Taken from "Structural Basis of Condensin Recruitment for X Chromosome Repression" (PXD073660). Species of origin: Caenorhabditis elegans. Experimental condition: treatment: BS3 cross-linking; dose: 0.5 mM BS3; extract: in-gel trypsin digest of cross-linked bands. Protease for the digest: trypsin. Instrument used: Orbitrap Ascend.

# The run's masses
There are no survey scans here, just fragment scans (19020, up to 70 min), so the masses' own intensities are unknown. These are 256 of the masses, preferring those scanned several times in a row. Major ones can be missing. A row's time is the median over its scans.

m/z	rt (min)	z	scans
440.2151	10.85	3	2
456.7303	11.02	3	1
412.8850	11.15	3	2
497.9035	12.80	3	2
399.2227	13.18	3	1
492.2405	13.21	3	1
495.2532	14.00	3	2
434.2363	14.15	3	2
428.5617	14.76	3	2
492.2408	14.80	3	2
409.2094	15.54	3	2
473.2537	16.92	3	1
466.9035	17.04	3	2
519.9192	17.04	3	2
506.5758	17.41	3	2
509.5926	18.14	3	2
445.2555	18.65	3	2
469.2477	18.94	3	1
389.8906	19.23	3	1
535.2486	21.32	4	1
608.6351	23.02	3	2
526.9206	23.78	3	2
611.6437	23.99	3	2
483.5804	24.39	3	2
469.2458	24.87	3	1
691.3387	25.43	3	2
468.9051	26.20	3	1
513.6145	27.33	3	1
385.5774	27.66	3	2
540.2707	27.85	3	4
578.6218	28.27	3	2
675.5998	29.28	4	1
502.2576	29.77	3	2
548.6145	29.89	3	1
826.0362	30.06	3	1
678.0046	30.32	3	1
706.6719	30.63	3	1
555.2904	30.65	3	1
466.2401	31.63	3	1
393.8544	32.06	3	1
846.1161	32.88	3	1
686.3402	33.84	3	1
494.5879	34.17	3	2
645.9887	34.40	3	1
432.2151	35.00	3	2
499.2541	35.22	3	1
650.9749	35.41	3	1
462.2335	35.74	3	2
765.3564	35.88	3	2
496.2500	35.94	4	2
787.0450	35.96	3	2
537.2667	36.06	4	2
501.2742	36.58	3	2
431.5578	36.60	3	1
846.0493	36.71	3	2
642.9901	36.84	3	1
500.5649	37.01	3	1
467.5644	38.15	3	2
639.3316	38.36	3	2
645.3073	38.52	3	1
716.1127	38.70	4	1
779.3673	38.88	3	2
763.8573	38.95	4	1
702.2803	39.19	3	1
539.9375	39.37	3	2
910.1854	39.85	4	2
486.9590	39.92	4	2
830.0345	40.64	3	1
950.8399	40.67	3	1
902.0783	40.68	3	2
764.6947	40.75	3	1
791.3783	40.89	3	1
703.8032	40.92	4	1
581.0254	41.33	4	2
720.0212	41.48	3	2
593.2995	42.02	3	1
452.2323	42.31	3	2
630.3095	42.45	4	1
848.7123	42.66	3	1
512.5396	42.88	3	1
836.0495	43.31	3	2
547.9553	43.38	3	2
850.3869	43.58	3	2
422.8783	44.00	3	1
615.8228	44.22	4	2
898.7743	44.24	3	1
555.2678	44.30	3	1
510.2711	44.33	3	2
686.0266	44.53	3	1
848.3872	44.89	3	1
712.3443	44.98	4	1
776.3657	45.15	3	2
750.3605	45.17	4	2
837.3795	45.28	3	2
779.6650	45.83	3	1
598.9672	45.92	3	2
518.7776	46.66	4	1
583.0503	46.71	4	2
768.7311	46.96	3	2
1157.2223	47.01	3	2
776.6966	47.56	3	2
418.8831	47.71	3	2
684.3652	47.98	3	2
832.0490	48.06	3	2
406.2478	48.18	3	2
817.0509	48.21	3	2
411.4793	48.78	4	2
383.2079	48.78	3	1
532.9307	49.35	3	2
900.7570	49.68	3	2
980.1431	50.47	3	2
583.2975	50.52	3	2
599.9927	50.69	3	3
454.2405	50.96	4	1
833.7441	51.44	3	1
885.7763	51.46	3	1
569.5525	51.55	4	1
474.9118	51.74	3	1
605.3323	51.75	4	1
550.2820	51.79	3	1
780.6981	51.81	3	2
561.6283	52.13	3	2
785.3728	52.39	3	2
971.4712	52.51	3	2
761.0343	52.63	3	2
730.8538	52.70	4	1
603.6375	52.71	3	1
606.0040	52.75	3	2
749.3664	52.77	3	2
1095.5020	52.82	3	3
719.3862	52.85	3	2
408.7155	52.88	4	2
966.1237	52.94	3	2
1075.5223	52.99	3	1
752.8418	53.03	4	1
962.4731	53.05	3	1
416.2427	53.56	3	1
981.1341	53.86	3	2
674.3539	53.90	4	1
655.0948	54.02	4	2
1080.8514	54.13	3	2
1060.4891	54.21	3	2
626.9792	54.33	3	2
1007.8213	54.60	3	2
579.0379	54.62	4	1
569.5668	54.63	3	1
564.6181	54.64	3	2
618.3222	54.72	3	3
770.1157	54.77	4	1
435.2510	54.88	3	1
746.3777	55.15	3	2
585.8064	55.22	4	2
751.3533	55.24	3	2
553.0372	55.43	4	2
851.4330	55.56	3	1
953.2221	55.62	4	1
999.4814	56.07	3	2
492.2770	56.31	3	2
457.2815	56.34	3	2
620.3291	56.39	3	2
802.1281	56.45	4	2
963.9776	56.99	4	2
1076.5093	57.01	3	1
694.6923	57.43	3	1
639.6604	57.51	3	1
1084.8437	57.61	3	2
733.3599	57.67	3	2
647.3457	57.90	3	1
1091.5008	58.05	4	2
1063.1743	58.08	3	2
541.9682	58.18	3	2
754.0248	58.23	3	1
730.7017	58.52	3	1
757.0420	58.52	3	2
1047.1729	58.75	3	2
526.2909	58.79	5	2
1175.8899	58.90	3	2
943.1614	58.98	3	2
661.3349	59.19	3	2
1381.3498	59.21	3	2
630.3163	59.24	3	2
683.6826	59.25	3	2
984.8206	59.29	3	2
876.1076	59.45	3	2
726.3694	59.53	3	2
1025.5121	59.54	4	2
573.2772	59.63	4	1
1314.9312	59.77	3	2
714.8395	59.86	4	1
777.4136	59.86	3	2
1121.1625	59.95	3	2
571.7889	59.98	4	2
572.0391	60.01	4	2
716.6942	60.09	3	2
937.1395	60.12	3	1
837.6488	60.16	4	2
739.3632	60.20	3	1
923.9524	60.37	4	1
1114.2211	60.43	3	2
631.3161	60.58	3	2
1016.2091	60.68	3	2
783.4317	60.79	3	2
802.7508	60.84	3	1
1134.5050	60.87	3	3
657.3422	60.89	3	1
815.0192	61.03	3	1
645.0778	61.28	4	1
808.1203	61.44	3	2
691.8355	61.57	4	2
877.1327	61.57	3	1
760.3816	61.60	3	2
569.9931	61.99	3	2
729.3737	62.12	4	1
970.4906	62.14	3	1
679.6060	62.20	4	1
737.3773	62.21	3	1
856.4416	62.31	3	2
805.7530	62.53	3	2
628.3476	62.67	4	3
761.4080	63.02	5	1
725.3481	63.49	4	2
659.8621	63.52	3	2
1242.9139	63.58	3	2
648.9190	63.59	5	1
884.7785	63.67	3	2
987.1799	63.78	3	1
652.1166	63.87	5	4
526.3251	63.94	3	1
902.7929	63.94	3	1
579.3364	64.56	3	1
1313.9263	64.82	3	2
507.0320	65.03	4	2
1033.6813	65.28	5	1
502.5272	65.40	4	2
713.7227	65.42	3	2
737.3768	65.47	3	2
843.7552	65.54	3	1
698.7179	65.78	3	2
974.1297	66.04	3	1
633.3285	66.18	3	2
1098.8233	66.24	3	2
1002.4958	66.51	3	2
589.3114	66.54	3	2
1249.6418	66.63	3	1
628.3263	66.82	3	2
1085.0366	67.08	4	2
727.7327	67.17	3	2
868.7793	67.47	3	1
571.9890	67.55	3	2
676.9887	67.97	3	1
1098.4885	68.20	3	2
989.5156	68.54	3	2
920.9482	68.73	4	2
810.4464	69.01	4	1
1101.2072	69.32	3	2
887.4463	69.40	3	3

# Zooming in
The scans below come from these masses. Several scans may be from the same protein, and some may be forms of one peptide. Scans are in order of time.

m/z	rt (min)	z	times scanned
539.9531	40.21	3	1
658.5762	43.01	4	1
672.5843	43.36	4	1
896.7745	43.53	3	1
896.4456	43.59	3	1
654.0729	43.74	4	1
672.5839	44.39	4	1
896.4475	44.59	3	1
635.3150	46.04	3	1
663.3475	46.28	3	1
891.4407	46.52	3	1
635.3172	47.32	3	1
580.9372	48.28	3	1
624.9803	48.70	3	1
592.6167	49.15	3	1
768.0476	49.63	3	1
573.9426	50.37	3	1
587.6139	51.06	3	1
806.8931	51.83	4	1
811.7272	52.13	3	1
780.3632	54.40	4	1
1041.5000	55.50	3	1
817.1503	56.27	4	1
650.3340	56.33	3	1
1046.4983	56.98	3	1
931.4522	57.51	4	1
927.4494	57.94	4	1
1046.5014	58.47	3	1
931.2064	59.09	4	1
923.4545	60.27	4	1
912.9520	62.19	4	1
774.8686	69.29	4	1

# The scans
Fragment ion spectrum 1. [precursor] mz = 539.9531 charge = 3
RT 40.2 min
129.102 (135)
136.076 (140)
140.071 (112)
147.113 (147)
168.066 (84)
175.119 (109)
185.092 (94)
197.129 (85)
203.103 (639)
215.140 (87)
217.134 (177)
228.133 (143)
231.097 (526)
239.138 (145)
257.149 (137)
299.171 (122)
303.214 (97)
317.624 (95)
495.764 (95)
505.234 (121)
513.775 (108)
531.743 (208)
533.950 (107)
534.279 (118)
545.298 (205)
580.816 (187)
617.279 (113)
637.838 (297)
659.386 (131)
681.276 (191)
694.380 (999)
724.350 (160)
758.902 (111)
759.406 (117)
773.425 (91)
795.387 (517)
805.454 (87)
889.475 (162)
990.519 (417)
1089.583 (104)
What each peak is: y1 147.11, y2 303.21, y5 659.39, y7 889.48, y8 990.52, y8^2 495.76, y9 1089.58, y9^2 545.30, y10^2 580.82, y11^2 637.84, y12^2 694.38, y13^2 758.90, b2 231.10, y1-H2O 129.10, a2 203.10, precursor-H2O^3 533.95, precursor-NH3^3 534.28, internal LN 228.13, internal LNA 299.17, y13^2 13C 759.41
Putative peptide: TELNAVTTELQDRK, 0.99

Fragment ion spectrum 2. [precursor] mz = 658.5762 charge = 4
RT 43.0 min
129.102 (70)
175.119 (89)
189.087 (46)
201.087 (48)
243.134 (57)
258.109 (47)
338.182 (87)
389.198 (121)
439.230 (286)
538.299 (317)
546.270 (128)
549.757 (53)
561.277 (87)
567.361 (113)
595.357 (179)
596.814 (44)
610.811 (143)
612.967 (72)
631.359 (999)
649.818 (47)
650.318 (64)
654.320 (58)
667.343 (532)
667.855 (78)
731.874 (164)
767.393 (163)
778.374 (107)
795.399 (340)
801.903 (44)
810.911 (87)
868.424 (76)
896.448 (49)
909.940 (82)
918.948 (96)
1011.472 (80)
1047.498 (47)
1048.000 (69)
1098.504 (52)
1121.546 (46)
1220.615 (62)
What each peak is: y1 175.12, y2 338.18, y3 439.23, y4 538.30, y5 667.34, y6 795.40, y7 896.45, y8 1011.47, y9 1098.50, y9^2 549.76, b9 1121.55, b9^2 561.28, b10 1220.62, b10^2 610.81, b12^2 731.87, b13^2 767.39, b14^2 810.91, b15^2 868.42, b16^2 918.95, b16^3 612.97, b18^2 1047.50, y5-NH3 650.32, y6-NH3 778.37, y6-H2O^2 389.20, b14-H2O^2 801.90, b16-H2O^2 909.94, precursor-NH3^4 654.32, internal EA 201.09, internal EL 243.13, internal QE 258.11, b18^2 13C 1048.00
Putative peptide: SKKYELDQEVIEASN(deam)TQEVTYR, 0.99

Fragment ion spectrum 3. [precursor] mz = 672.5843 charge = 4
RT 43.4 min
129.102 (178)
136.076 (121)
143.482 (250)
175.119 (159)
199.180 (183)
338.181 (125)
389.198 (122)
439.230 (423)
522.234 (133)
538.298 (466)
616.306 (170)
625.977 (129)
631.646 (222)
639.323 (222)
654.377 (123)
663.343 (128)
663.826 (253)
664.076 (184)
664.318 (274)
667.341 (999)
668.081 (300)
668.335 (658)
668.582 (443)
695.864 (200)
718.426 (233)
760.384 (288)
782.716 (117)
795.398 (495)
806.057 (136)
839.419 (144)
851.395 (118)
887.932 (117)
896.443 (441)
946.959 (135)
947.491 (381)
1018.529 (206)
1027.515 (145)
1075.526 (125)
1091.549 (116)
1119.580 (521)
What each peak is: y1 175.12, y2 338.18, y3 439.23, y4 538.30, y5 667.34, y6 795.40, y7 896.44, b10^2 639.32, b11^2 695.86, b12^2 760.38, b14^2 839.42, b16^2 946.96, b16^3 631.65, y6-H2O^2 389.20, b15-NH3^2 887.93, precursor-H2O^4 668.08, imm Y 136.08, precursor-H2O^4 13C 668.34, precursor-H2O^4 13C2 668.58
Putative peptide: (cam)-SKKYELDQEVIEASNTQEVTYR, 0.20 or SK(cam)KYELDQEVIEASNTQEVTYR, 0.15 or SKK(cam)YELDQEVIEASNTQEVTYR, 0.15 or SKKYELD(cam)QEVIEASNTQEVTYR, 0.05

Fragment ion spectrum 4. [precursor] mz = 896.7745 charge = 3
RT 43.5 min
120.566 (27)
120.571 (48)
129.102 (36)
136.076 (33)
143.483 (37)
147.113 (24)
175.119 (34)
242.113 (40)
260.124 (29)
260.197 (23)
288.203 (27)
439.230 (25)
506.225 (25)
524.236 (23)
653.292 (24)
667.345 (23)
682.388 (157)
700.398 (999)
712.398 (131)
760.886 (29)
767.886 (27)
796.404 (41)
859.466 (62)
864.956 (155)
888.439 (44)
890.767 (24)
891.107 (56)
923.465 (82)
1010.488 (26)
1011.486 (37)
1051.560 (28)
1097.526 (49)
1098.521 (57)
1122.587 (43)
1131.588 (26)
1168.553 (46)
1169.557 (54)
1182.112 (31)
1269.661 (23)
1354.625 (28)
What each peak is: y1 175.12, y3 439.23, y5 667.35, y8 1010.49, y9 1097.53, y10 1168.55, b12^2 760.89, b13^2 796.40, b17^2 1011.49, precursor-H2O^3 890.77, precursor-NH3^3 891.11, imm Y 136.08, y9 13C 1098.52, y10 13C 1169.56
Putative peptide: SK(cm)KYELDQEVIEASNTQEVTYR, 0.20 or SKK(cm)YELDQEVIEASNTQEVTYR, 0.20

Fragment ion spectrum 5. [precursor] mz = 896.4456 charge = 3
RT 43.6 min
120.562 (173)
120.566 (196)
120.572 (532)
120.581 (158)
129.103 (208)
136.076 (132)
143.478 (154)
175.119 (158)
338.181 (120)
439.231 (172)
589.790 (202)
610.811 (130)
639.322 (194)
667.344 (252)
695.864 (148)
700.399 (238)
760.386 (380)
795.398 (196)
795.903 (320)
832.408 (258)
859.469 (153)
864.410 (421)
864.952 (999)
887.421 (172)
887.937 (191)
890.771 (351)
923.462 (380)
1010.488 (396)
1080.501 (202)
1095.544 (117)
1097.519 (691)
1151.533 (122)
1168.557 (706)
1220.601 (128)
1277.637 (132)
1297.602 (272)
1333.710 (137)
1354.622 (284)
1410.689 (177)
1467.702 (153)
What each peak is: y1 175.12, y2 338.18, y3 439.23, y5 667.34, y6 795.40, y8 1010.49, y9 1097.52, y10 1168.56, y11 1297.60, y12 1410.69, b9^2 589.79, b10 1277.64, b10^2 639.32, b11^2 695.86, b12^2 760.39, b13^2 795.90, y9-NH3 1080.50, y10-NH3 1151.53, b15-NH3^2 887.94, precursor-NH3^3 890.77, imm Y 136.08
Putative peptide: SK(cam)KYELDQEVIEASNTQEVTYR, 0.10 or SKK(cam)YELDQEVIEASNTQEVTYR, 0.10 or (cam)-SKKYELDQEVIEASNTQEVTYR, 0.10

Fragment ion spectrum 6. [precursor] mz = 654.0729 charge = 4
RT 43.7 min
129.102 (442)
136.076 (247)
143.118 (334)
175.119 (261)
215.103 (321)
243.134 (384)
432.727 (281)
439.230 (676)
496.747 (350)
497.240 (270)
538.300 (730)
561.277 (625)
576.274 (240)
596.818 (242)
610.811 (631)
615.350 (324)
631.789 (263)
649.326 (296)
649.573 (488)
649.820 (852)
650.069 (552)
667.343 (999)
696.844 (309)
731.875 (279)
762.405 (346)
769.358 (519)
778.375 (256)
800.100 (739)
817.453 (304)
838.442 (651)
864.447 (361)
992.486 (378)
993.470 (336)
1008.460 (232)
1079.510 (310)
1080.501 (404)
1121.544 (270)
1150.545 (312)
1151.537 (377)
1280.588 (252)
What each peak is: y1 175.12, y3 439.23, y4 538.30, y5 667.34, y6 778.38, y8 993.47, y8^2 497.24, y9 1080.50, y10 1151.54, y10^2 576.27, y11 1280.59, b7 864.45, b7^2 432.73, b9 1121.54, b9^2 561.28, b10^2 610.81, b12^2 731.88, y5-H2O 649.33, y11-H2O^2 631.79, b19-NH3^2 1079.51, precursor-H2O^4 649.57, precursor-NH3^4 649.82, internal EL 243.13, imm Y 136.08, precursor-NH3^4 13C 650.07
Putative peptide: SKKYELDQEVIEASNTQ(-nh3)EVTYR, 0.45 or SKKYELDQEVIEASN(-nh3)TQEVTYR, 0.30

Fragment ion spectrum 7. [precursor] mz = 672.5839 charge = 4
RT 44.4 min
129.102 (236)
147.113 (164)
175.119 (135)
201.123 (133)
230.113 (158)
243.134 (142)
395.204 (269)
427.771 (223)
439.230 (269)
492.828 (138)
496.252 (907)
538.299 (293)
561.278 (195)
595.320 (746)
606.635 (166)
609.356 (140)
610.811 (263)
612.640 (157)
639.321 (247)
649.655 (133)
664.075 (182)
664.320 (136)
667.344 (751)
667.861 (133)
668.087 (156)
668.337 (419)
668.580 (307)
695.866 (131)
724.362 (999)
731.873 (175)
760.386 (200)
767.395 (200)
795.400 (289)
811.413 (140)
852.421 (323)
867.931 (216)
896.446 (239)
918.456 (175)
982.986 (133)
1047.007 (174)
What each peak is: nothing assigned
Putative peptide: unidentified

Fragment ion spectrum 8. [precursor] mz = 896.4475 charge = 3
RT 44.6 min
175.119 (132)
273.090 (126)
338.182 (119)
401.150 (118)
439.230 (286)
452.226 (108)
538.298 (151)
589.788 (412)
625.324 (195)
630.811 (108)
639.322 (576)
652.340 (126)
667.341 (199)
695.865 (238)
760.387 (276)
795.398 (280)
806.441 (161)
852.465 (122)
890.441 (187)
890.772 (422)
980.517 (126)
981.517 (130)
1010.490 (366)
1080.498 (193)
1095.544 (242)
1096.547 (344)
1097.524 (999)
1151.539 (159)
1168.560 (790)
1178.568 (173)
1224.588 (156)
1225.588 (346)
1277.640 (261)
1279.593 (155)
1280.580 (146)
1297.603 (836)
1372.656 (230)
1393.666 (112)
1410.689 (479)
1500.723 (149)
What each peak is: y1 175.12, y2 338.18, y3 439.23, y4 538.30, y5 667.34, y6 795.40, y8 1010.49, y9 1097.52, y10 1168.56, y11 1297.60, y12 1410.69, b6 806.44, b9 1178.57, b9^2 589.79, b10 1277.64, b10^2 639.32, b11^2 695.87, b12^2 760.39, y9-NH3 1080.50, y10-NH3 1151.54, y11-H2O 1279.59, y11-NH3 1280.58, y12-NH3 1393.67, b10-NH3^2 630.81, precursor-H2O^3 890.44, precursor-NH3^3 890.77
Putative peptide: (cam)-SKKYELDQEVIEASNTQEVTYR, 0.30 or SK(cam)KYELDQEVIEASNTQEVTYR, 0.15 or SKK(cam)YELDQEVIEASNTQEVTYR, 0.15 or SKKYE(cam)LDQEVIEASNTQEVTYR, 0.05

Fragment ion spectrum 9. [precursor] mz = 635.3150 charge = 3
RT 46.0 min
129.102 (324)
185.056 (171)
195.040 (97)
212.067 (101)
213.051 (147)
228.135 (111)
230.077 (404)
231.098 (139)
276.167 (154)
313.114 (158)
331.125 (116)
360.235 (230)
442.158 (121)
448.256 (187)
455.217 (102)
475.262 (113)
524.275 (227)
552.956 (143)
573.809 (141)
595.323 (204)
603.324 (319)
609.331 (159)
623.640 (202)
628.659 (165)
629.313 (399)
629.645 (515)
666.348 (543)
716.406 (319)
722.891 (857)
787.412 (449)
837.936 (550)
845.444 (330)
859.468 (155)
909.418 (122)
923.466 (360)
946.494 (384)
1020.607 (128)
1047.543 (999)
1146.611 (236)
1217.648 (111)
What each peak is: y3 475.26, y4 603.32, y5 716.41, y6 845.44, y7 946.49, y8 1047.54, y8^2 524.28, y9 1146.61, y9^2 573.81, y10 1217.65, y10^2 609.33, y11^2 666.35, y12^2 722.89, y13^2 787.41, y14^2 837.94, b2 230.08, b3 331.13, y1-H2O 129.10, b2-H2O 212.07, b2-NH3 213.05, b3-H2O 313.11, b4-H2O 442.16, precursor-H2O^3 629.31, precursor-NH3^3 629.65, internal LN 228.14, internal TE 231.10
Putative peptide: DNTELNAVTTELQD(cam)RK, 0.30 or DNTELNAVTTELQDRK(cam), 0.25

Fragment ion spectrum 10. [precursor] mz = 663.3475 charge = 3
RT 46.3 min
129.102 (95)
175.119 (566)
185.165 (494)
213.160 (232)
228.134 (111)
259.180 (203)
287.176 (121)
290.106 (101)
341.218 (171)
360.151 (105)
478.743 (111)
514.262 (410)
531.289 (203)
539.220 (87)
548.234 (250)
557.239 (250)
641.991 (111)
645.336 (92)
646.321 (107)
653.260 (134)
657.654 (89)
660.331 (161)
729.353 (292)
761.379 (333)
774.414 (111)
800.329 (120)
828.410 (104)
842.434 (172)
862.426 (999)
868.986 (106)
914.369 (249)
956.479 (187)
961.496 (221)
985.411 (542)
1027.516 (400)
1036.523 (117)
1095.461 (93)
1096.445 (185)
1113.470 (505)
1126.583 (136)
What each peak is: y1 175.12, y4 531.29, y5 660.33, y6 761.38, y7 862.43, y8 961.50, b6 729.35, b7 842.43, b8 956.48, b8^2 478.74, b9 1027.52, b9^2 514.26, b10 1126.58, internal LN 228.13
Putative peptide: IRDNTELNAVTTELQDR, 0.90

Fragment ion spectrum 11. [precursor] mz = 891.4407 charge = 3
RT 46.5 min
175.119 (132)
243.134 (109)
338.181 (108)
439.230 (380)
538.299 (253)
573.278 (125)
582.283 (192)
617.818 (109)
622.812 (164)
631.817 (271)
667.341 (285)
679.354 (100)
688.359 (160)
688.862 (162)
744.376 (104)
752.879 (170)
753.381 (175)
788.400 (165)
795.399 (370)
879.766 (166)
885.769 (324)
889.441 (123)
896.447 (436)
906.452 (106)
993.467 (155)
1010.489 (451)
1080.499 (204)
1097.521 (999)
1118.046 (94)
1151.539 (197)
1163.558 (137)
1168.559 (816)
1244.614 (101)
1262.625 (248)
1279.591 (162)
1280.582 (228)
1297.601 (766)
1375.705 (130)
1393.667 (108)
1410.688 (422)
What each peak is: y1 175.12, y2 338.18, y3 439.23, y4 538.30, y5 667.34, y6 795.40, y7 896.45, y8 1010.49, y9 1097.52, y10 1168.56, y11 1297.60, y12 1410.69, b7 906.45, b9 1163.56, b9^2 582.28, b10 1262.63, b10^2 631.82, b11 1375.71, b11^2 688.36, b12^2 752.88, b13^2 788.40, y8-NH3 993.47, y9-NH3 1080.50, y10-NH3 1151.54, y11-H2O 1279.59, y11-NH3 1280.58, y12-NH3 1393.67, b9-H2O^2 573.28, b10-H2O 1244.61, b10-H2O^2 622.81, b11-H2O^2 679.35, precursor-NH3^3 885.77, internal EL 243.13, b11^2 13C 688.86, b12^2 13C 753.38
Putative peptide: SK(ac)KYELDQEVIEASNTQEVTYR, 0.30 or SKK(ac)YELDQEVIEASNTQEVTYR, 0.30 or (ac)-SKKYELDQEVIEASNTQEVTYR, 0.25

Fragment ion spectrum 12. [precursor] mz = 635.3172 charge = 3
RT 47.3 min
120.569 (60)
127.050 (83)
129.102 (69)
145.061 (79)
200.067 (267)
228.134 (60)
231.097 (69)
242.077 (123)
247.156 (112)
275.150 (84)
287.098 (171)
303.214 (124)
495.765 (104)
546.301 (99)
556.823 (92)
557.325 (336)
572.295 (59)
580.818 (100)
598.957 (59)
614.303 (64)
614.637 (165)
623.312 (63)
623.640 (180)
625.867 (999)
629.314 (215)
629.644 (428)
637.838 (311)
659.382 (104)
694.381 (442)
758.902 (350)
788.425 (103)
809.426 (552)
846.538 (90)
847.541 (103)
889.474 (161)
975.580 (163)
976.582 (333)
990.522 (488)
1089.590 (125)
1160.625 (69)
What each peak is: y2 303.21, y4 546.30, y5 659.38, y6 788.43, y7 889.47, y8 990.52, y8^2 495.77, y9 1089.59, y10 1160.63, y10^2 580.82, y11^2 637.84, y12^2 694.38, y13^2 758.90, y14^2 809.43, b2 287.10, y1-H2O 129.10, a1 145.06, precursor-H2O^3 629.31, precursor-NH3^3 629.64, internal LN 228.13, internal TE 231.10
Putative peptide: D(cam)NTELNAVTTELQDRK, 0.35 or (cam)-DNTELNAVTTELQDRK, 0.35

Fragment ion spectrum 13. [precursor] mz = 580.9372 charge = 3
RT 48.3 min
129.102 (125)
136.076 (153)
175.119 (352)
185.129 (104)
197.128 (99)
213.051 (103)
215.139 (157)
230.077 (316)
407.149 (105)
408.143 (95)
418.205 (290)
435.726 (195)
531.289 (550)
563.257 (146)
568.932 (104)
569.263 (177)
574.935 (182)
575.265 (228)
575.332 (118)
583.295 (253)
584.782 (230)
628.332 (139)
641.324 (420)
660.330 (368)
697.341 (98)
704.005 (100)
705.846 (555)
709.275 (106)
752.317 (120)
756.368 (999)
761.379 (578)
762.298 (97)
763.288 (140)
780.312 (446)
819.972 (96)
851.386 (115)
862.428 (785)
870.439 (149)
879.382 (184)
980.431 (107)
What each peak is: nothing assigned
Putative peptide: unassigned

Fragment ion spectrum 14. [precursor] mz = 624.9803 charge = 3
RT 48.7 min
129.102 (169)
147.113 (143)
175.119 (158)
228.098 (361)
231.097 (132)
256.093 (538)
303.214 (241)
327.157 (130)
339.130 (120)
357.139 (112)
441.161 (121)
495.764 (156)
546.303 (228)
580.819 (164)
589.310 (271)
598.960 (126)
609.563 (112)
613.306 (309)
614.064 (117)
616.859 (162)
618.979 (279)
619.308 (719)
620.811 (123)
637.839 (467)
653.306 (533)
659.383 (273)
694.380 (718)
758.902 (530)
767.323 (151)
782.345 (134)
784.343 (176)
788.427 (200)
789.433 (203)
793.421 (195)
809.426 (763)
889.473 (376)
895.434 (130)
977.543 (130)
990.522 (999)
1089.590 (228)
Compared with scan 1, the neutral mass is about 255.08 Da heavier. The peaks in common include scan 1's y7, y8, y8^2, y9, y10^2, y11^2, y12^2 and y13^2.
What each peak is: y1 147.11, y2 303.21, y4 546.30, y5 659.38, y6 788.43, y7 889.47, y8 990.52, y8^2 495.76, y9 1089.59, y10^2 580.82, y11^2 637.84, y12^2 694.38, y13^2 758.90, y14^2 809.43, b2 256.09, b3 357.14, b7 784.34, y1-H2O 129.10, b3-H2O 339.13, b7-NH3 767.32, a2 228.10, precursor-H2O^3 618.98, precursor-NH3^3 619.31, internal TE 231.10, y6 13C 789.43
Putative peptide: (+26)-DNTELNAVTTELQDRK, 0.80

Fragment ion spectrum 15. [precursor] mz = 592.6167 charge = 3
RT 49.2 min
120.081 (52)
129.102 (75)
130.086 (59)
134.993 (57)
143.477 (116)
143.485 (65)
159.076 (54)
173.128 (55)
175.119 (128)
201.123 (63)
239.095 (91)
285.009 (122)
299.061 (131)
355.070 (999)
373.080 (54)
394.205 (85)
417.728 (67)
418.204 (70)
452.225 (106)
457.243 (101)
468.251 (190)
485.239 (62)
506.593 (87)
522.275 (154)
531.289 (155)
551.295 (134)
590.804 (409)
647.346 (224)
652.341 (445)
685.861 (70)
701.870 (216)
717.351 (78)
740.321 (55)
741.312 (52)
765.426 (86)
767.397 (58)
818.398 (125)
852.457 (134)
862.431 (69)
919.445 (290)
What each peak is: y1 175.12, y3 418.20, y4 531.29, y5 717.35, y6 818.40, y7 919.45, b7-H2O 740.32
Putative peptide: DNTELNAVTTE(cam)LQDR, 0.40

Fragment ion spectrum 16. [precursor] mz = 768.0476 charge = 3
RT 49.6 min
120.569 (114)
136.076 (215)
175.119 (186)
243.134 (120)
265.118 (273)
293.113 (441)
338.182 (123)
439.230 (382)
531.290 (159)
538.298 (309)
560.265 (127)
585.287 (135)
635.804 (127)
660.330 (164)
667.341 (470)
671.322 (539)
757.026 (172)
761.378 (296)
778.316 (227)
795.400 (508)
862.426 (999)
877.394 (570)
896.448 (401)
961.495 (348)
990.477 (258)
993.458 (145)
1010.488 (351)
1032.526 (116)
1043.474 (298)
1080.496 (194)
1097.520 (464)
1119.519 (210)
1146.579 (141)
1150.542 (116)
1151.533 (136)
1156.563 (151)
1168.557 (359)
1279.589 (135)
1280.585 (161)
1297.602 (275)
Compared with scan 10, the neutral mass is about 314.10 Da heavier. Recurring here: scan 10's y1, y4, y5, y6, y7 and y8. Moved by the same mass, divided by the ion's charge: that scan's b6 to 1043.47 (b9 here), b8^2 to 635.80 (b11^2 here), b9^2 to 671.32 (b12^2 here).
What each peak is: y1 175.12, y4 531.29, y5 660.33, y6 761.38, y7 862.43, y8 961.50, y9 1032.53, y10 1146.58, b9 1043.47, b10 1156.56, b11^2 635.80, b12^2 671.32
Putative peptide: AENIRDNTELNAVTTELQDR, 0.90

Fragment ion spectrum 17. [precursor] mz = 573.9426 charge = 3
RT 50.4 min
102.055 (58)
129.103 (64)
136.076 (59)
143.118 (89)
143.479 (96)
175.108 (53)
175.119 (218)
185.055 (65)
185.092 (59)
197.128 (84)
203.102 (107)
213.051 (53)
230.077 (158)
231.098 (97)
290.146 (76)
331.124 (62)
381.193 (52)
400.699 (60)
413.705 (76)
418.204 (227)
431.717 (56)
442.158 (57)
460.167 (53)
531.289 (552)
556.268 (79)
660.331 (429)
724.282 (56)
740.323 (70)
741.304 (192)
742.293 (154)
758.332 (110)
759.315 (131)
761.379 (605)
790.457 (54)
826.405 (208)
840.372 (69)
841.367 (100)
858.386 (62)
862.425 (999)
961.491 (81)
Compared with scan 10, the neutral mass is about 268.21 Da lighter. Shared peaks include scan 10's y1, y4, y5, y6, y7 and y8. Moved by the same mass: scan 10's b9 to 759.32 (b7 here), b10 to 858.39 (b8 here).
What each peak is: y1 175.12, y2 290.15, y3 418.20, y4 531.29, y5 660.33, y6 761.38, y6^2 381.19, y7 862.43, y7^2 431.72, y8 961.49, b2 230.08, b3 331.12, b4 460.17, b7 759.32, b8 858.39, b2-NH3 213.05, b4-H2O 442.16, b7-H2O 741.30, b7-NH3 742.29, b8-H2O 840.37, internal TT-CO 175.11, internal TT-H2O 185.09, internal TT 203.10, internal TE 231.10, imm E 102.06
Putative peptide: DNTELN(deam)AVTTELQDR, 0.65 or DNTELNAVTTELQDR selected as M+1, 0.20

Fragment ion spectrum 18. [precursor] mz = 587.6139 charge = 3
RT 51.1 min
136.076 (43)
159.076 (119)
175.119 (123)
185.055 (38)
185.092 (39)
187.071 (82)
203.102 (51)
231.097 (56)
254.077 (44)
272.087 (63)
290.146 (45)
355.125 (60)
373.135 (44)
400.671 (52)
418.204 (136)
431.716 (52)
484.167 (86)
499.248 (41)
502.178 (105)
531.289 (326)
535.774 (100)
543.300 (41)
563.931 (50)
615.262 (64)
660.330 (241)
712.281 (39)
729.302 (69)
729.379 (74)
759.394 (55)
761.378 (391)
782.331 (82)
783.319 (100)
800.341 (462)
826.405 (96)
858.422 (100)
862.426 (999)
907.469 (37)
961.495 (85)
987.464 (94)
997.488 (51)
Compared with scan 10, this peptide measures about 227.20 Da lighter. Shared peaks include scan 10's y1, y4, y5, y6, y7 and y8.
What each peak is: y1 175.12, y2 290.15, y3 418.20, y4 531.29, y5 660.33, y6 761.38, y7 862.43, y7^2 431.72, y8 961.50, b2 272.09, b3 373.14, b4 502.18, b5 615.26, b6 729.30, b7 800.34, b2-H2O 254.08, b3-H2O 355.13, b4-H2O 484.17, b6-NH3 712.28, b7-H2O 782.33, b7-NH3 783.32, internal TT-H2O 185.09, internal TT 203.10, internal TE 231.10
Putative peptide: (ac)-DNTELNAVTTELQDR, 0.75

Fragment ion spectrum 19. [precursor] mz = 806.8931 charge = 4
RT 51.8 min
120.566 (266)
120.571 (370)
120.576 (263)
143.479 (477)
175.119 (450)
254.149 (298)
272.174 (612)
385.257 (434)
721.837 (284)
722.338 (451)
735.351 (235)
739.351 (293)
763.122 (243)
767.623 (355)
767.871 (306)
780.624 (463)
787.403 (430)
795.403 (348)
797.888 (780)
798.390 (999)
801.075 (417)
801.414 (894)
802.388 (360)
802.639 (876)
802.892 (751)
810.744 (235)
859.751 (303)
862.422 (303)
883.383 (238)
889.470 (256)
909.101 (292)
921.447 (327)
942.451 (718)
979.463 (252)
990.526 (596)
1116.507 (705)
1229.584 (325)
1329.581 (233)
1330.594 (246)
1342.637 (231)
What each peak is: y7 889.47, y8 990.53, y21^3 810.74, y24^3 942.45, b3-H2O 254.15, precursor-H2O^4 802.39, precursor-NH3^4 802.64, precursor-NH3^4 13C 802.89
Putative peptide: GTLQTMM(diox)AENIRDNTELNAVTTELQDRK, 0.20 or GTLQTM(diox)MAENIRDNTELNAVTTELQDRK, 0.15

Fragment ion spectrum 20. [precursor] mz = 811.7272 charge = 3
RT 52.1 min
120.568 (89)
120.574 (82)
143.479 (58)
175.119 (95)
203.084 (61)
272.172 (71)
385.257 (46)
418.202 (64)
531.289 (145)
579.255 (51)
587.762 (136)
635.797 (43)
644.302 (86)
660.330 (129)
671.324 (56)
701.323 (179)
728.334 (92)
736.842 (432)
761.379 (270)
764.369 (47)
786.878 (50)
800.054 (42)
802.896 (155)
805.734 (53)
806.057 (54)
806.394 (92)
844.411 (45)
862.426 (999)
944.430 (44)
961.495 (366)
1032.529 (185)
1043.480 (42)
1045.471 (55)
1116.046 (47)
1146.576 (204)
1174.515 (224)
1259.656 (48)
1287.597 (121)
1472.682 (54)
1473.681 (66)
Relative to scan 16, this peptide measures about 131.04 Da heavier. Shared peaks include that scan's y1, y4, y5, y6, y7, y8, y9 and y10. Shifted by that mass, divided by the ion's charge: scan 16's b9 to 1174.52 (b10 here), b10 to 1287.60 (b11 here), b11^2 to 701.32 (b12^2 here), b12^2 to 736.84 (b13^2 here).
What each peak is: y1 175.12, y3 418.20, y4 531.29, y5 660.33, y6 761.38, y7 862.43, y8 961.50, y9 1032.53, y10 1146.58, y11 1259.66, y19^2 1116.05, b2 203.08, b8 944.43, b9 1045.47, b10 1174.52, b10^2 587.76, b11 1287.60, b11^2 644.30, b12^2 701.32, b13 1472.68, b13^2 736.84, y7-H2O 844.41, b13-NH3^2 728.33, precursor-NH3^3 806.06, precursor-NH3^3 13C 806.39, b13 13C 1473.68
Putative peptide: MAENIRDNTELNAVTTELQDR, 0.99

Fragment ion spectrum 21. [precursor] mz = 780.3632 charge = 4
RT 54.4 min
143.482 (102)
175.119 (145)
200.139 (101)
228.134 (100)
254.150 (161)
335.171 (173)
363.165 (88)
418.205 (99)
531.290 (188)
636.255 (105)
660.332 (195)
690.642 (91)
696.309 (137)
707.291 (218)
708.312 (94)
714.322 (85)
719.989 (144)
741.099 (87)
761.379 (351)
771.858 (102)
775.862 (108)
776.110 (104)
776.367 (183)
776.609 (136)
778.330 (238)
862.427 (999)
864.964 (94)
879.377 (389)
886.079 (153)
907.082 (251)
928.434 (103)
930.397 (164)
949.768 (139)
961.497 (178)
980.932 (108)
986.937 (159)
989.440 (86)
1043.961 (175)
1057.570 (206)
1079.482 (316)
What each peak is: y1 175.12, y3 418.21, y4 531.29, y5 660.33, y6 761.38, y7 862.43, y8 961.50, y23^3 907.08, y24^3 949.77, b16^2 930.40, b17^2 986.94, b18^2 1043.96, b19^2 1079.48, b3-H2O 254.15, precursor-H2O^4 775.86, precursor-NH3^4 776.11, internal NI-CO 200.14, internal NI 228.13, precursor-NH3^4 13C 776.37
Putative peptide: GTLQTM(ox)MAENIRDNTELNAVTTELQDR, carrying a potassium ion in place of a proton (+37.956 Da) at an undetermined site, 0.20 or GTLQTMM(ox)AENIRDNTELNAVTTELQDR plus a potassium ion in place of a proton (+37.956 Da), site not determined, 0.20

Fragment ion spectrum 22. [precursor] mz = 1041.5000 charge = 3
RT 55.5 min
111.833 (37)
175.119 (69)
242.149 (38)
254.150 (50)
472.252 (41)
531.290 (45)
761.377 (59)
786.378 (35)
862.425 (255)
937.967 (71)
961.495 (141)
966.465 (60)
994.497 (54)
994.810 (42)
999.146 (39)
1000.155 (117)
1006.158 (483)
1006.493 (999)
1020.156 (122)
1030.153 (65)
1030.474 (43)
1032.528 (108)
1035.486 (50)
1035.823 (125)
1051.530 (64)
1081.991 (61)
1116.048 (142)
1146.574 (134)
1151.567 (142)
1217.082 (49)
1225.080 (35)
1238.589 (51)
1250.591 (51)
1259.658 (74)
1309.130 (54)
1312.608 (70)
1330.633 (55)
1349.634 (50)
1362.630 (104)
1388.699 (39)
What each peak is: y1 175.12, y4 531.29, y6 761.38, y7 862.43, y8 961.50, y9 1032.53, y10 1146.57, y11 1259.66, y12 1388.70, y16^2 937.97, y17^2 994.50, y18^2 1051.53, y19^2 1116.05, y20^2 1151.57, y21^2 1217.08, precursor-CH4SO^3 1020.16, precursor-H2O^3 1035.49, precursor-NH3^3 1035.82
Putative peptide: (ac)-GTLQTM(ox)MAENIRDNTELNAVTTELQDR, 0.25 or (ac)-GTLQTMM(ox)AENIRDNTELNAVTTELQDR, 0.15

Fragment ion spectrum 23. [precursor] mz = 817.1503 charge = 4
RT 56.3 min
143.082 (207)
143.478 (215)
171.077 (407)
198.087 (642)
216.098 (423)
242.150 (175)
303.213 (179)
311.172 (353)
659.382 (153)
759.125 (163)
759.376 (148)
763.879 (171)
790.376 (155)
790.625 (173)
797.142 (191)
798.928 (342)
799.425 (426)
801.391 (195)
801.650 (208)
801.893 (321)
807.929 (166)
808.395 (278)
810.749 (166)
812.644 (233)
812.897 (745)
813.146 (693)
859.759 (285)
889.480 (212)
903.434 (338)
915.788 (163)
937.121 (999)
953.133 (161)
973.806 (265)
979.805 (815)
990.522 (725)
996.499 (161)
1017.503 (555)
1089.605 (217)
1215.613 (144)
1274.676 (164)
What each peak is: y2 303.21, y5 659.38, y7 889.48, y8 990.52, y9 1089.61, y11 1274.68, y21^2 1215.61, y21^3 810.75, y22^3 859.76, y23^3 903.43, y24^3 937.12, y25^3 979.81, y26^3 1017.50, b2 216.10, b2-H2O 198.09, b3-H2O 311.17, precursor-H2O^4 812.64, precursor-NH3^4 812.90, internal LQ 242.15, precursor-NH3^4 13C 813.15
Putative peptide: (cam)-GTLQTMM(ox)AENIRDNTELNAVTTELQDRK, 0.20 or (cam)-GTLQTM(ox)MAENIRDNTELNAVTTELQDRK, 0.15

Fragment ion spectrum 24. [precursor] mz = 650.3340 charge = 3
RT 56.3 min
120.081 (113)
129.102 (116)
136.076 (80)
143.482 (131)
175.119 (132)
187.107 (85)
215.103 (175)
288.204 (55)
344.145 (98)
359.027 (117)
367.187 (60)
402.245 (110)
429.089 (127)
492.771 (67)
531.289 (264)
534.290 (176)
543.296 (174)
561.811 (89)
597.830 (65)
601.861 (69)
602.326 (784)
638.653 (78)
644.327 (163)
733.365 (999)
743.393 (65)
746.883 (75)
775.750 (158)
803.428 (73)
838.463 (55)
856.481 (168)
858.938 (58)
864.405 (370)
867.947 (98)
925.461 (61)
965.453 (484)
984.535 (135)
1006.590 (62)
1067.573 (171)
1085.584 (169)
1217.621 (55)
What each peak is: y1 175.12, y2 288.20, y3 402.25, y4 531.29, y5 602.33, y6 733.37, y6^2 367.19, y7 864.41, y8 965.45, y13^2 746.88, y14^2 803.43, y15^2 867.95, y16^2 925.46, b2 215.10, b3 344.15, b7 743.39, b8 856.48, b9 984.54, b9^2 492.77, b10 1085.58, b10^2 543.30, y15-H2O^2 858.94, b8-H2O 838.46, b10-H2O 1067.57, b10-H2O^2 534.29, a2 187.11, precursor-H2O^3 644.33
Putative peptide: VDELKGTLQTMMAENIR, 0.99

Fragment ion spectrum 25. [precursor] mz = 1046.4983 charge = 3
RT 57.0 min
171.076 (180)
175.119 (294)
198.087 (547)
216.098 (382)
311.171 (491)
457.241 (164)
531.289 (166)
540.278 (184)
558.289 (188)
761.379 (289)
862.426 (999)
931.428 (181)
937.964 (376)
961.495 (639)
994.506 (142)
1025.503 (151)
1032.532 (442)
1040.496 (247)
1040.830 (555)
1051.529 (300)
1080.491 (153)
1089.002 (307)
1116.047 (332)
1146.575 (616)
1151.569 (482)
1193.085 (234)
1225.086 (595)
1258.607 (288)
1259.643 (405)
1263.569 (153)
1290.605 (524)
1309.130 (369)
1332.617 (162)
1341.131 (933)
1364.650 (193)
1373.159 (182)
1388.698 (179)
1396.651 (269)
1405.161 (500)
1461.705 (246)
Against scan 20, the neutral mass is about 704.31 Da heavier. Shared peaks include that scan's y1, y4, y6, y7, y8, y9, y10 and y19^2. Moved by the same mass, divided by the ion's charge: scan 20's b13^2 to 1089.00 (b19^2 here).
What each peak is: y1 175.12, y4 531.29, y6 761.38, y7 862.43, y8 961.50, y9 1032.53, y10 1146.58, y12 1388.70, y16^2 937.96, y17^2 994.51, y18^2 1051.53, y19^2 1116.05, y20^2 1151.57, y21^2 1225.09, y22^2 1290.61, y23^2 1341.13, y24^2 1405.16, y25^2 1461.71, b2 216.10, b4 457.24, b5 558.29, b11 1263.57, b19^2 1089.00, y21-CH4SO^2 1193.09, y22-CH4SO^2 1258.61, y23-CH4SO^2 1309.13, y23-NH3^2 1332.62, y24-CH4SO^2 1373.16, y24-NH3^2 1396.65, b2-H2O 198.09, b3-H2O 311.17, b5-H2O 540.28, b19-NH3^2 1080.49, precursor-H2O^3 1040.50, precursor-NH3^3 1040.83
Putative peptide: (cam)-GTLQTMM(ox)AENIRDNTELNAVTTELQDR, 0.70

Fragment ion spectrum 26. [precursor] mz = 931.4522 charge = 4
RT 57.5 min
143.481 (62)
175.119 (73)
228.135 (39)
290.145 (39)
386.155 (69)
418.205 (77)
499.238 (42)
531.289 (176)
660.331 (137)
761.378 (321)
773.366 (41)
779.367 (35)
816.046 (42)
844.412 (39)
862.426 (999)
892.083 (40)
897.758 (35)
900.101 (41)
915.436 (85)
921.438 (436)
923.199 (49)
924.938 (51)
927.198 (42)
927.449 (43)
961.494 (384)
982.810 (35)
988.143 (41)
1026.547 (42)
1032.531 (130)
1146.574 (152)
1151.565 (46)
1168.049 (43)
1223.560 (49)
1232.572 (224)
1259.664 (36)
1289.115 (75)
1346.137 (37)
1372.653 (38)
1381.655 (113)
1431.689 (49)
What each peak is: y1 175.12, y2 290.15, y3 418.21, y4 531.29, y5 660.33, y6 761.38, y7 862.43, y8 961.49, y9 1032.53, y10 1146.57, y11 1259.66, y20^2 1151.57, b16^2 924.94, b20^2 1168.05, b21^2 1232.57, b22^2 1289.12, b23^2 1346.14, b23^3 897.76, b24^2 1381.66, b24^3 921.44, b26^3 988.14, y7-H2O 844.41, b21-H2O^2 1223.56, b24-H2O^2 1372.65, precursor-NH3^4 927.20, internal NI 228.14, precursor-NH3^4 13C 927.45
Putative peptide: VDELK(cm)GTLQTMM(ox)AENIRDNTELNAVTTELQDR, 0.20 or VDELK(cm)GTLQTM(ox)MAENIRDNTELNAVTTELQDR, 0.20

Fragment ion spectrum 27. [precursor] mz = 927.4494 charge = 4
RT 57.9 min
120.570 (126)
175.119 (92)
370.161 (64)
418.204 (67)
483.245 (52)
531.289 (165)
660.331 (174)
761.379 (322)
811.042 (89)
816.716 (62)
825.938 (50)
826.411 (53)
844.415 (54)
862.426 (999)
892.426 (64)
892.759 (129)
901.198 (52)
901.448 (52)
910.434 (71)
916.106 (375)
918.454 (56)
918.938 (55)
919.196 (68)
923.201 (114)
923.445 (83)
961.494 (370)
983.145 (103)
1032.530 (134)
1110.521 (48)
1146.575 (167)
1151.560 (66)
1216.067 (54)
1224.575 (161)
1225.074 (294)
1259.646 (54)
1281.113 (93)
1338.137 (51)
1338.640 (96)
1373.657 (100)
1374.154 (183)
What each peak is: nothing assigned
Putative peptide: no peptide assigned

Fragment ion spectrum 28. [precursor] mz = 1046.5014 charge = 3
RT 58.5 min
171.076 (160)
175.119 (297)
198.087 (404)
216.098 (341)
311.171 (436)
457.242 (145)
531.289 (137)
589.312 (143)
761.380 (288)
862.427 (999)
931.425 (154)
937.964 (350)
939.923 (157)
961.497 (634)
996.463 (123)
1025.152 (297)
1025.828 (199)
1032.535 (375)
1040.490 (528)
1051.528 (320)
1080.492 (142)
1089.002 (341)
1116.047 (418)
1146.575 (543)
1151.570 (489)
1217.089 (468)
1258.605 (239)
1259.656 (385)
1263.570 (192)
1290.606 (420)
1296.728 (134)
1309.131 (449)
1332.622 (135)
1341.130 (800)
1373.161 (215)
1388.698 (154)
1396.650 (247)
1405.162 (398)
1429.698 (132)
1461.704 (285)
Compared with scan 20, the neutral mass is about 704.32 Da heavier. Recurring here: that scan's y4, y6, y7, y8, y9, y10, y11 and y19^2. Shifted by that mass, divided by the ion's charge: scan 20's b10^2 to 939.92 (b16^2 here), b11^2 to 996.46 (b17^2 here), b13^2 to 1089.00 (b19^2 here).
What each peak is: y1 175.12, y4 531.29, y6 761.38, y7 862.43, y8 961.50, y9 1032.54, y10 1146.58, y11 1259.66, y12 1388.70, y16^2 937.96, y18^2 1051.53, y19^2 1116.05, y20^2 1151.57, y21^2 1217.09, y22^2 1290.61, y23^2 1341.13, y24^2 1405.16, y25^2 1461.70, b2 216.10, b4 457.24, b11 1263.57, b16^2 939.92, b17^2 996.46, b19^2 1089.00, y22-CH4SO^2 1258.61, y23-CH4SO^2 1309.13, y23-NH3^2 1332.62, y24-CH4SO^2 1373.16, y24-NH3^2 1396.65, y25-CH4SO^2 1429.70, b2-H2O 198.09, b3-H2O 311.17, b19-NH3^2 1080.49, precursor-H2O^3 1040.49
Putative peptide: (cam)-GTLQTM(ox)MAENIRDNTELNAVTTELQDR, 0.50

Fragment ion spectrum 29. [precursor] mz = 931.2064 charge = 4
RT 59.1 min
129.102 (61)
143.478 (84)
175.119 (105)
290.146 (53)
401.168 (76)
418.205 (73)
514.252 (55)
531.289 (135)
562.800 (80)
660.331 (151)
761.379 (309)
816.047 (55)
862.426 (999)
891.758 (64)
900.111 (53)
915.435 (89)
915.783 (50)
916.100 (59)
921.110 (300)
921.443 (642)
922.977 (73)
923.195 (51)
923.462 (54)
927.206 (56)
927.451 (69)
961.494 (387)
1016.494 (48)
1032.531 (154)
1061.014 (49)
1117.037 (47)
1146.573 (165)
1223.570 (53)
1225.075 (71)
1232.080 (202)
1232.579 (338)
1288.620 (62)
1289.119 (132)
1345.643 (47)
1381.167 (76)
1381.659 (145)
What each peak is: y1 175.12, y2 290.15, y3 418.21, y4 531.29, y5 660.33, y6 761.38, y7 862.43, y8 961.49, y9 1032.53, y10 1146.57, y21^2 1225.08, b3 401.17, b4 514.25, b19^2 1117.04, b21^2 1232.08, b22^2 1288.62, b23^2 1345.64, b24^2 1381.17, b24^3 921.11, b10-H2O^2 562.80, b16-H2O^2 915.44, b21-NH3^2 1223.57, a1 129.10, b24^3 13C 921.44, b21^2 13C 1232.58, b22^2 13C 1289.12, b24^2 13C 1381.66
Putative peptide: (cam)-VDELKGTLQTMM(ox)AENIRDNTELNAVTTELQDR, 0.15 or VD(cam)ELKGTLQTMM(ox)AENIRDNTELNAVTTELQDR, 0.10 or VDE(cam)LKGTLQTMM(ox)AENIRDNTELNAVTTELQDR, 0.10 or (cam)-VDELKGTLQTM(ox)MAENIRDNTELNAVTTELQDR, 0.05

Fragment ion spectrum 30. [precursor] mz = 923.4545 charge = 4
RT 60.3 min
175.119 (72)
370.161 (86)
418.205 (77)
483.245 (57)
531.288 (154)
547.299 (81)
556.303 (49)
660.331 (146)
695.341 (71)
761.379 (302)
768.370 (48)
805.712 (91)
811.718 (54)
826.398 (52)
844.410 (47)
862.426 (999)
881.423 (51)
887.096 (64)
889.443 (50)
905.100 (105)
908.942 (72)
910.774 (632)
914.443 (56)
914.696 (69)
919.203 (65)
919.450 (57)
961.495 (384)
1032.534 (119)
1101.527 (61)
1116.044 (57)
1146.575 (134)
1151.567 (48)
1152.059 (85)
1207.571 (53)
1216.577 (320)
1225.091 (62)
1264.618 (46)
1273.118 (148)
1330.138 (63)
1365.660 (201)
Compared with scan 20, this peptide measures about 1257.63 Da heavier. Shared peaks include that scan's y4, y5, y6, y7, y8, y9, y10 and y19^2. Moved by the same mass, divided by the ion's charge: scan 20's b10^2 to 1216.58 (b21^2 here), b11^2 to 1273.12 (b22^2 here), b12^2 to 1330.14 (b23^2 here), b13^2 to 1365.66 (b24^2 here).
What each peak is: y1 175.12, y3 418.21, y4 531.29, y5 660.33, y6 761.38, y7 862.43, y8 961.50, y9 1032.53, y10 1146.58, y19^2 1116.04, y20^2 1151.57, y21^2 1225.09, b3 370.16, b4 483.25, b10^2 556.30, b12^2 695.34, b16^2 908.94, b19^2 1101.53, b20^2 1152.06, b20^3 768.37, b21^2 1216.58, b22^2 1273.12, b23^2 1330.14, b23^3 887.10, b24^2 1365.66, b24^3 910.77, y7-H2O 844.41, b10-H2O^2 547.30, b21-H2O^2 1207.57, precursor-NH3^4 919.20, precursor-NH3^4 13C 919.45
Putative peptide: (+26)-VDELKGTLQTMM(ox)AENIRDNTELNAVTTELQDR, 0.55 or (+26)-VDELKGTLQTM(ox)MAENIRDNTELNAVTTELQDR, 0.10

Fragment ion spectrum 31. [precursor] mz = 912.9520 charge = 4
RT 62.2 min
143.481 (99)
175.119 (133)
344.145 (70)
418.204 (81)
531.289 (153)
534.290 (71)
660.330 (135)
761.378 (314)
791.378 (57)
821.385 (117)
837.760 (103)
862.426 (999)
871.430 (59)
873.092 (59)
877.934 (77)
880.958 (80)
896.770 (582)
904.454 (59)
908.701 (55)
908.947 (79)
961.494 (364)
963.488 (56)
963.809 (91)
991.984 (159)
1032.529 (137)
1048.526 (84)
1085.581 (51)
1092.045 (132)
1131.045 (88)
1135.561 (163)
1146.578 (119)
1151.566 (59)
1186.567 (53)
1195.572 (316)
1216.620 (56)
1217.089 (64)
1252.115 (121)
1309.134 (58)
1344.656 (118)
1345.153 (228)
Compared with scan 20, this peptide measures about 1215.62 Da heavier. Shared peaks include scan 20's y3, y4, y5, y6, y7, y8, y9 and y10. Shifted by that mass, divided by the ion's charge: that scan's b10^2 to 1195.57 (b21^2 here), b11^2 to 1252.12 (b22^2 here), b12^2 to 1309.13 (b23^2 here), b13^2 to 1344.66 (b24^2 here).
What each peak is: y1 175.12, y3 418.20, y4 531.29, y5 660.33, y6 761.38, y7 862.43, y8 961.49, y9 1032.53, y10 1146.58, y20^2 1151.57, y21^2 1217.09, b3 344.15, b10 1085.58, b11 1216.62, b20^2 1131.05, b21^2 1195.57, b22^2 1252.12, b23^2 1309.13, b23^3 873.09, b24^2 1344.66, b24^3 896.77, b10-H2O^2 534.29, b21-H2O^2 1186.57, precursor-NH3^4 908.70, precursor-NH3^4 13C 908.95, b24^2 13C 1345.15
Putative peptide: VDELKGTLQTMMAENIRDNTELNAVTTELQDR, 0.90

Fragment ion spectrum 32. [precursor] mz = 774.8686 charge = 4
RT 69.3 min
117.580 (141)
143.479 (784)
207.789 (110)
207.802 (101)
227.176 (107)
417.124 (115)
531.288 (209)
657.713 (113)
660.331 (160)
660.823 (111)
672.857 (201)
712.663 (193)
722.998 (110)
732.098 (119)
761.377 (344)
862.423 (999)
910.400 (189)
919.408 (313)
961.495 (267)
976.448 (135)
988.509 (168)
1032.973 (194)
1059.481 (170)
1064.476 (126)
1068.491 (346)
What each peak is: y4 531.29, y5 660.33, y6 761.38, y7 862.42, y8 961.50, b16^2 919.41, b18^2 1032.97, b19^2 1068.49, b16-H2O^2 910.40, b19-H2O^2 1059.48
Putative peptide: GTLQTM(diox)MAENIRDNTELNAVTTELQDR, 0.15 or GTLQTMM(diox)AENIRDNTELNAVTTELQDR, 0.15

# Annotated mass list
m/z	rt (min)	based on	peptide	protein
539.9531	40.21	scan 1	TELNAVTTELQDRK	dpy-27
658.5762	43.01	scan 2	SKKYELDQEVIEASN(deam)TQEVTYR	dpy-27
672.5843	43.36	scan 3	(cam)-SKKYELDQEVIEASNTQEVTYR (only a guess)	dpy-27, if the peptide is right
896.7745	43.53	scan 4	SK(cm)KYELDQEVIEASNTQEVTYR (only a guess)	dpy-27, if the peptide is right
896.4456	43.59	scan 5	SK(cam)KYELDQEVIEASNTQEVTYR (only a guess)	dpy-27, if the peptide is right
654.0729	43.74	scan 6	SKKYELDQEVIEASNTQ(-nh3)EVTYR (only a guess)	dpy-27, if the peptide is right
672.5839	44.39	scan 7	unknown	-
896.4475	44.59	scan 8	(cam)-SKKYELDQEVIEASNTQEVTYR (only a guess)	dpy-27, if the peptide is right
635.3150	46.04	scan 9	DNTELNAVTTELQD(cam)RK (only a guess)	dpy-27, if the peptide is right
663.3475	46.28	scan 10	IRDNTELNAVTTELQDR	dpy-27
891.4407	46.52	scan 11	SK(ac)KYELDQEVIEASNTQEVTYR (site uncertain)	dpy-27
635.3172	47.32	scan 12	D(cam)NTELNAVTTELQDRK (only a guess)	dpy-27, if the peptide is right
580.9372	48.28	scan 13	unknown	-
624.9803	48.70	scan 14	(+26)-DNTELNAVTTELQDRK (uncertain)	dpy-27, if the peptide is right
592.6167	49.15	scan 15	DNTELNAVTTE(cam)LQDR (only a guess)	dpy-27, if the peptide is right
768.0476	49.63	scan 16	AENIRDNTELNAVTTELQDR	dpy-27
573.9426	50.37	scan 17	DNTELN(deam)AVTTELQDR (uncertain)	dpy-27
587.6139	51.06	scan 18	(ac)-DNTELNAVTTELQDR (uncertain)	dpy-27, if the peptide is right
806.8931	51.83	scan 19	GTLQTMM(diox)AENIRDNTELNAVTTELQDRK (only a guess)	dpy-27, if the peptide is right
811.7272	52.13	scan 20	MAENIRDNTELNAVTTELQDR	dpy-27
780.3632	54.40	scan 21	GTLQTM(ox)MAENIRDNTELNAVTTELQDR, carrying a potassium ion in place of a proton (+37.956 Da) at an undetermined site (only a guess)	dpy-27, if the peptide is right
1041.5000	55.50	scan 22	(ac)-GTLQTM(ox)MAENIRDNTELNAVTTELQDR (only a guess)	dpy-27, if the peptide is right
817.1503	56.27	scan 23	(cam)-GTLQTMM(ox)AENIRDNTELNAVTTELQDRK (only a guess)	dpy-27, if the peptide is right
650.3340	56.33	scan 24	VDELKGTLQTMMAENIR	dpy-27
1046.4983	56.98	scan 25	(cam)-GTLQTMM(ox)AENIRDNTELNAVTTELQDR (uncertain)	dpy-27, if the peptide is right
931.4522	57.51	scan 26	VDELK(cm)GTLQTMM(ox)AENIRDNTELNAVTTELQDR (only a guess)	dpy-27, if the peptide is right
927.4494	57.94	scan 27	unknown	-
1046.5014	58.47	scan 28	(cam)-GTLQTM(ox)MAENIRDNTELNAVTTELQDR (uncertain)	dpy-27, if the peptide is right
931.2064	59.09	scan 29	(cam)-VDELKGTLQTMM(ox)AENIRDNTELNAVTTELQDR (only a guess)	dpy-27, if the peptide is right
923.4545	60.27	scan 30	(+26)-VDELKGTLQTMM(ox)AENIRDNTELNAVTTELQDR (uncertain)	dpy-27, if the peptide is right
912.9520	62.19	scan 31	VDELKGTLQTMMAENIRDNTELNAVTTELQDR	dpy-27
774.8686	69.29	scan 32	GTLQTM(diox)MAENIRDNTELNAVTTELQDR (only a guess)	dpy-27, if the peptide is right

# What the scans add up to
- Scans 1, 2, 10, 11, 16, 17, 20, 24 and 31: 8 peptides of Chromosome condensation protein dpy-27 (dpy-27, P48996). These scans cover residues 529-561 and 583-604 of its 1469 residues. Scans 3, 4, 5, 6, 8, 9, 12, 14, 15, 18, 19, 21, 22, 23, 25, 26, 28, 29, 30 and 32 may belong here too.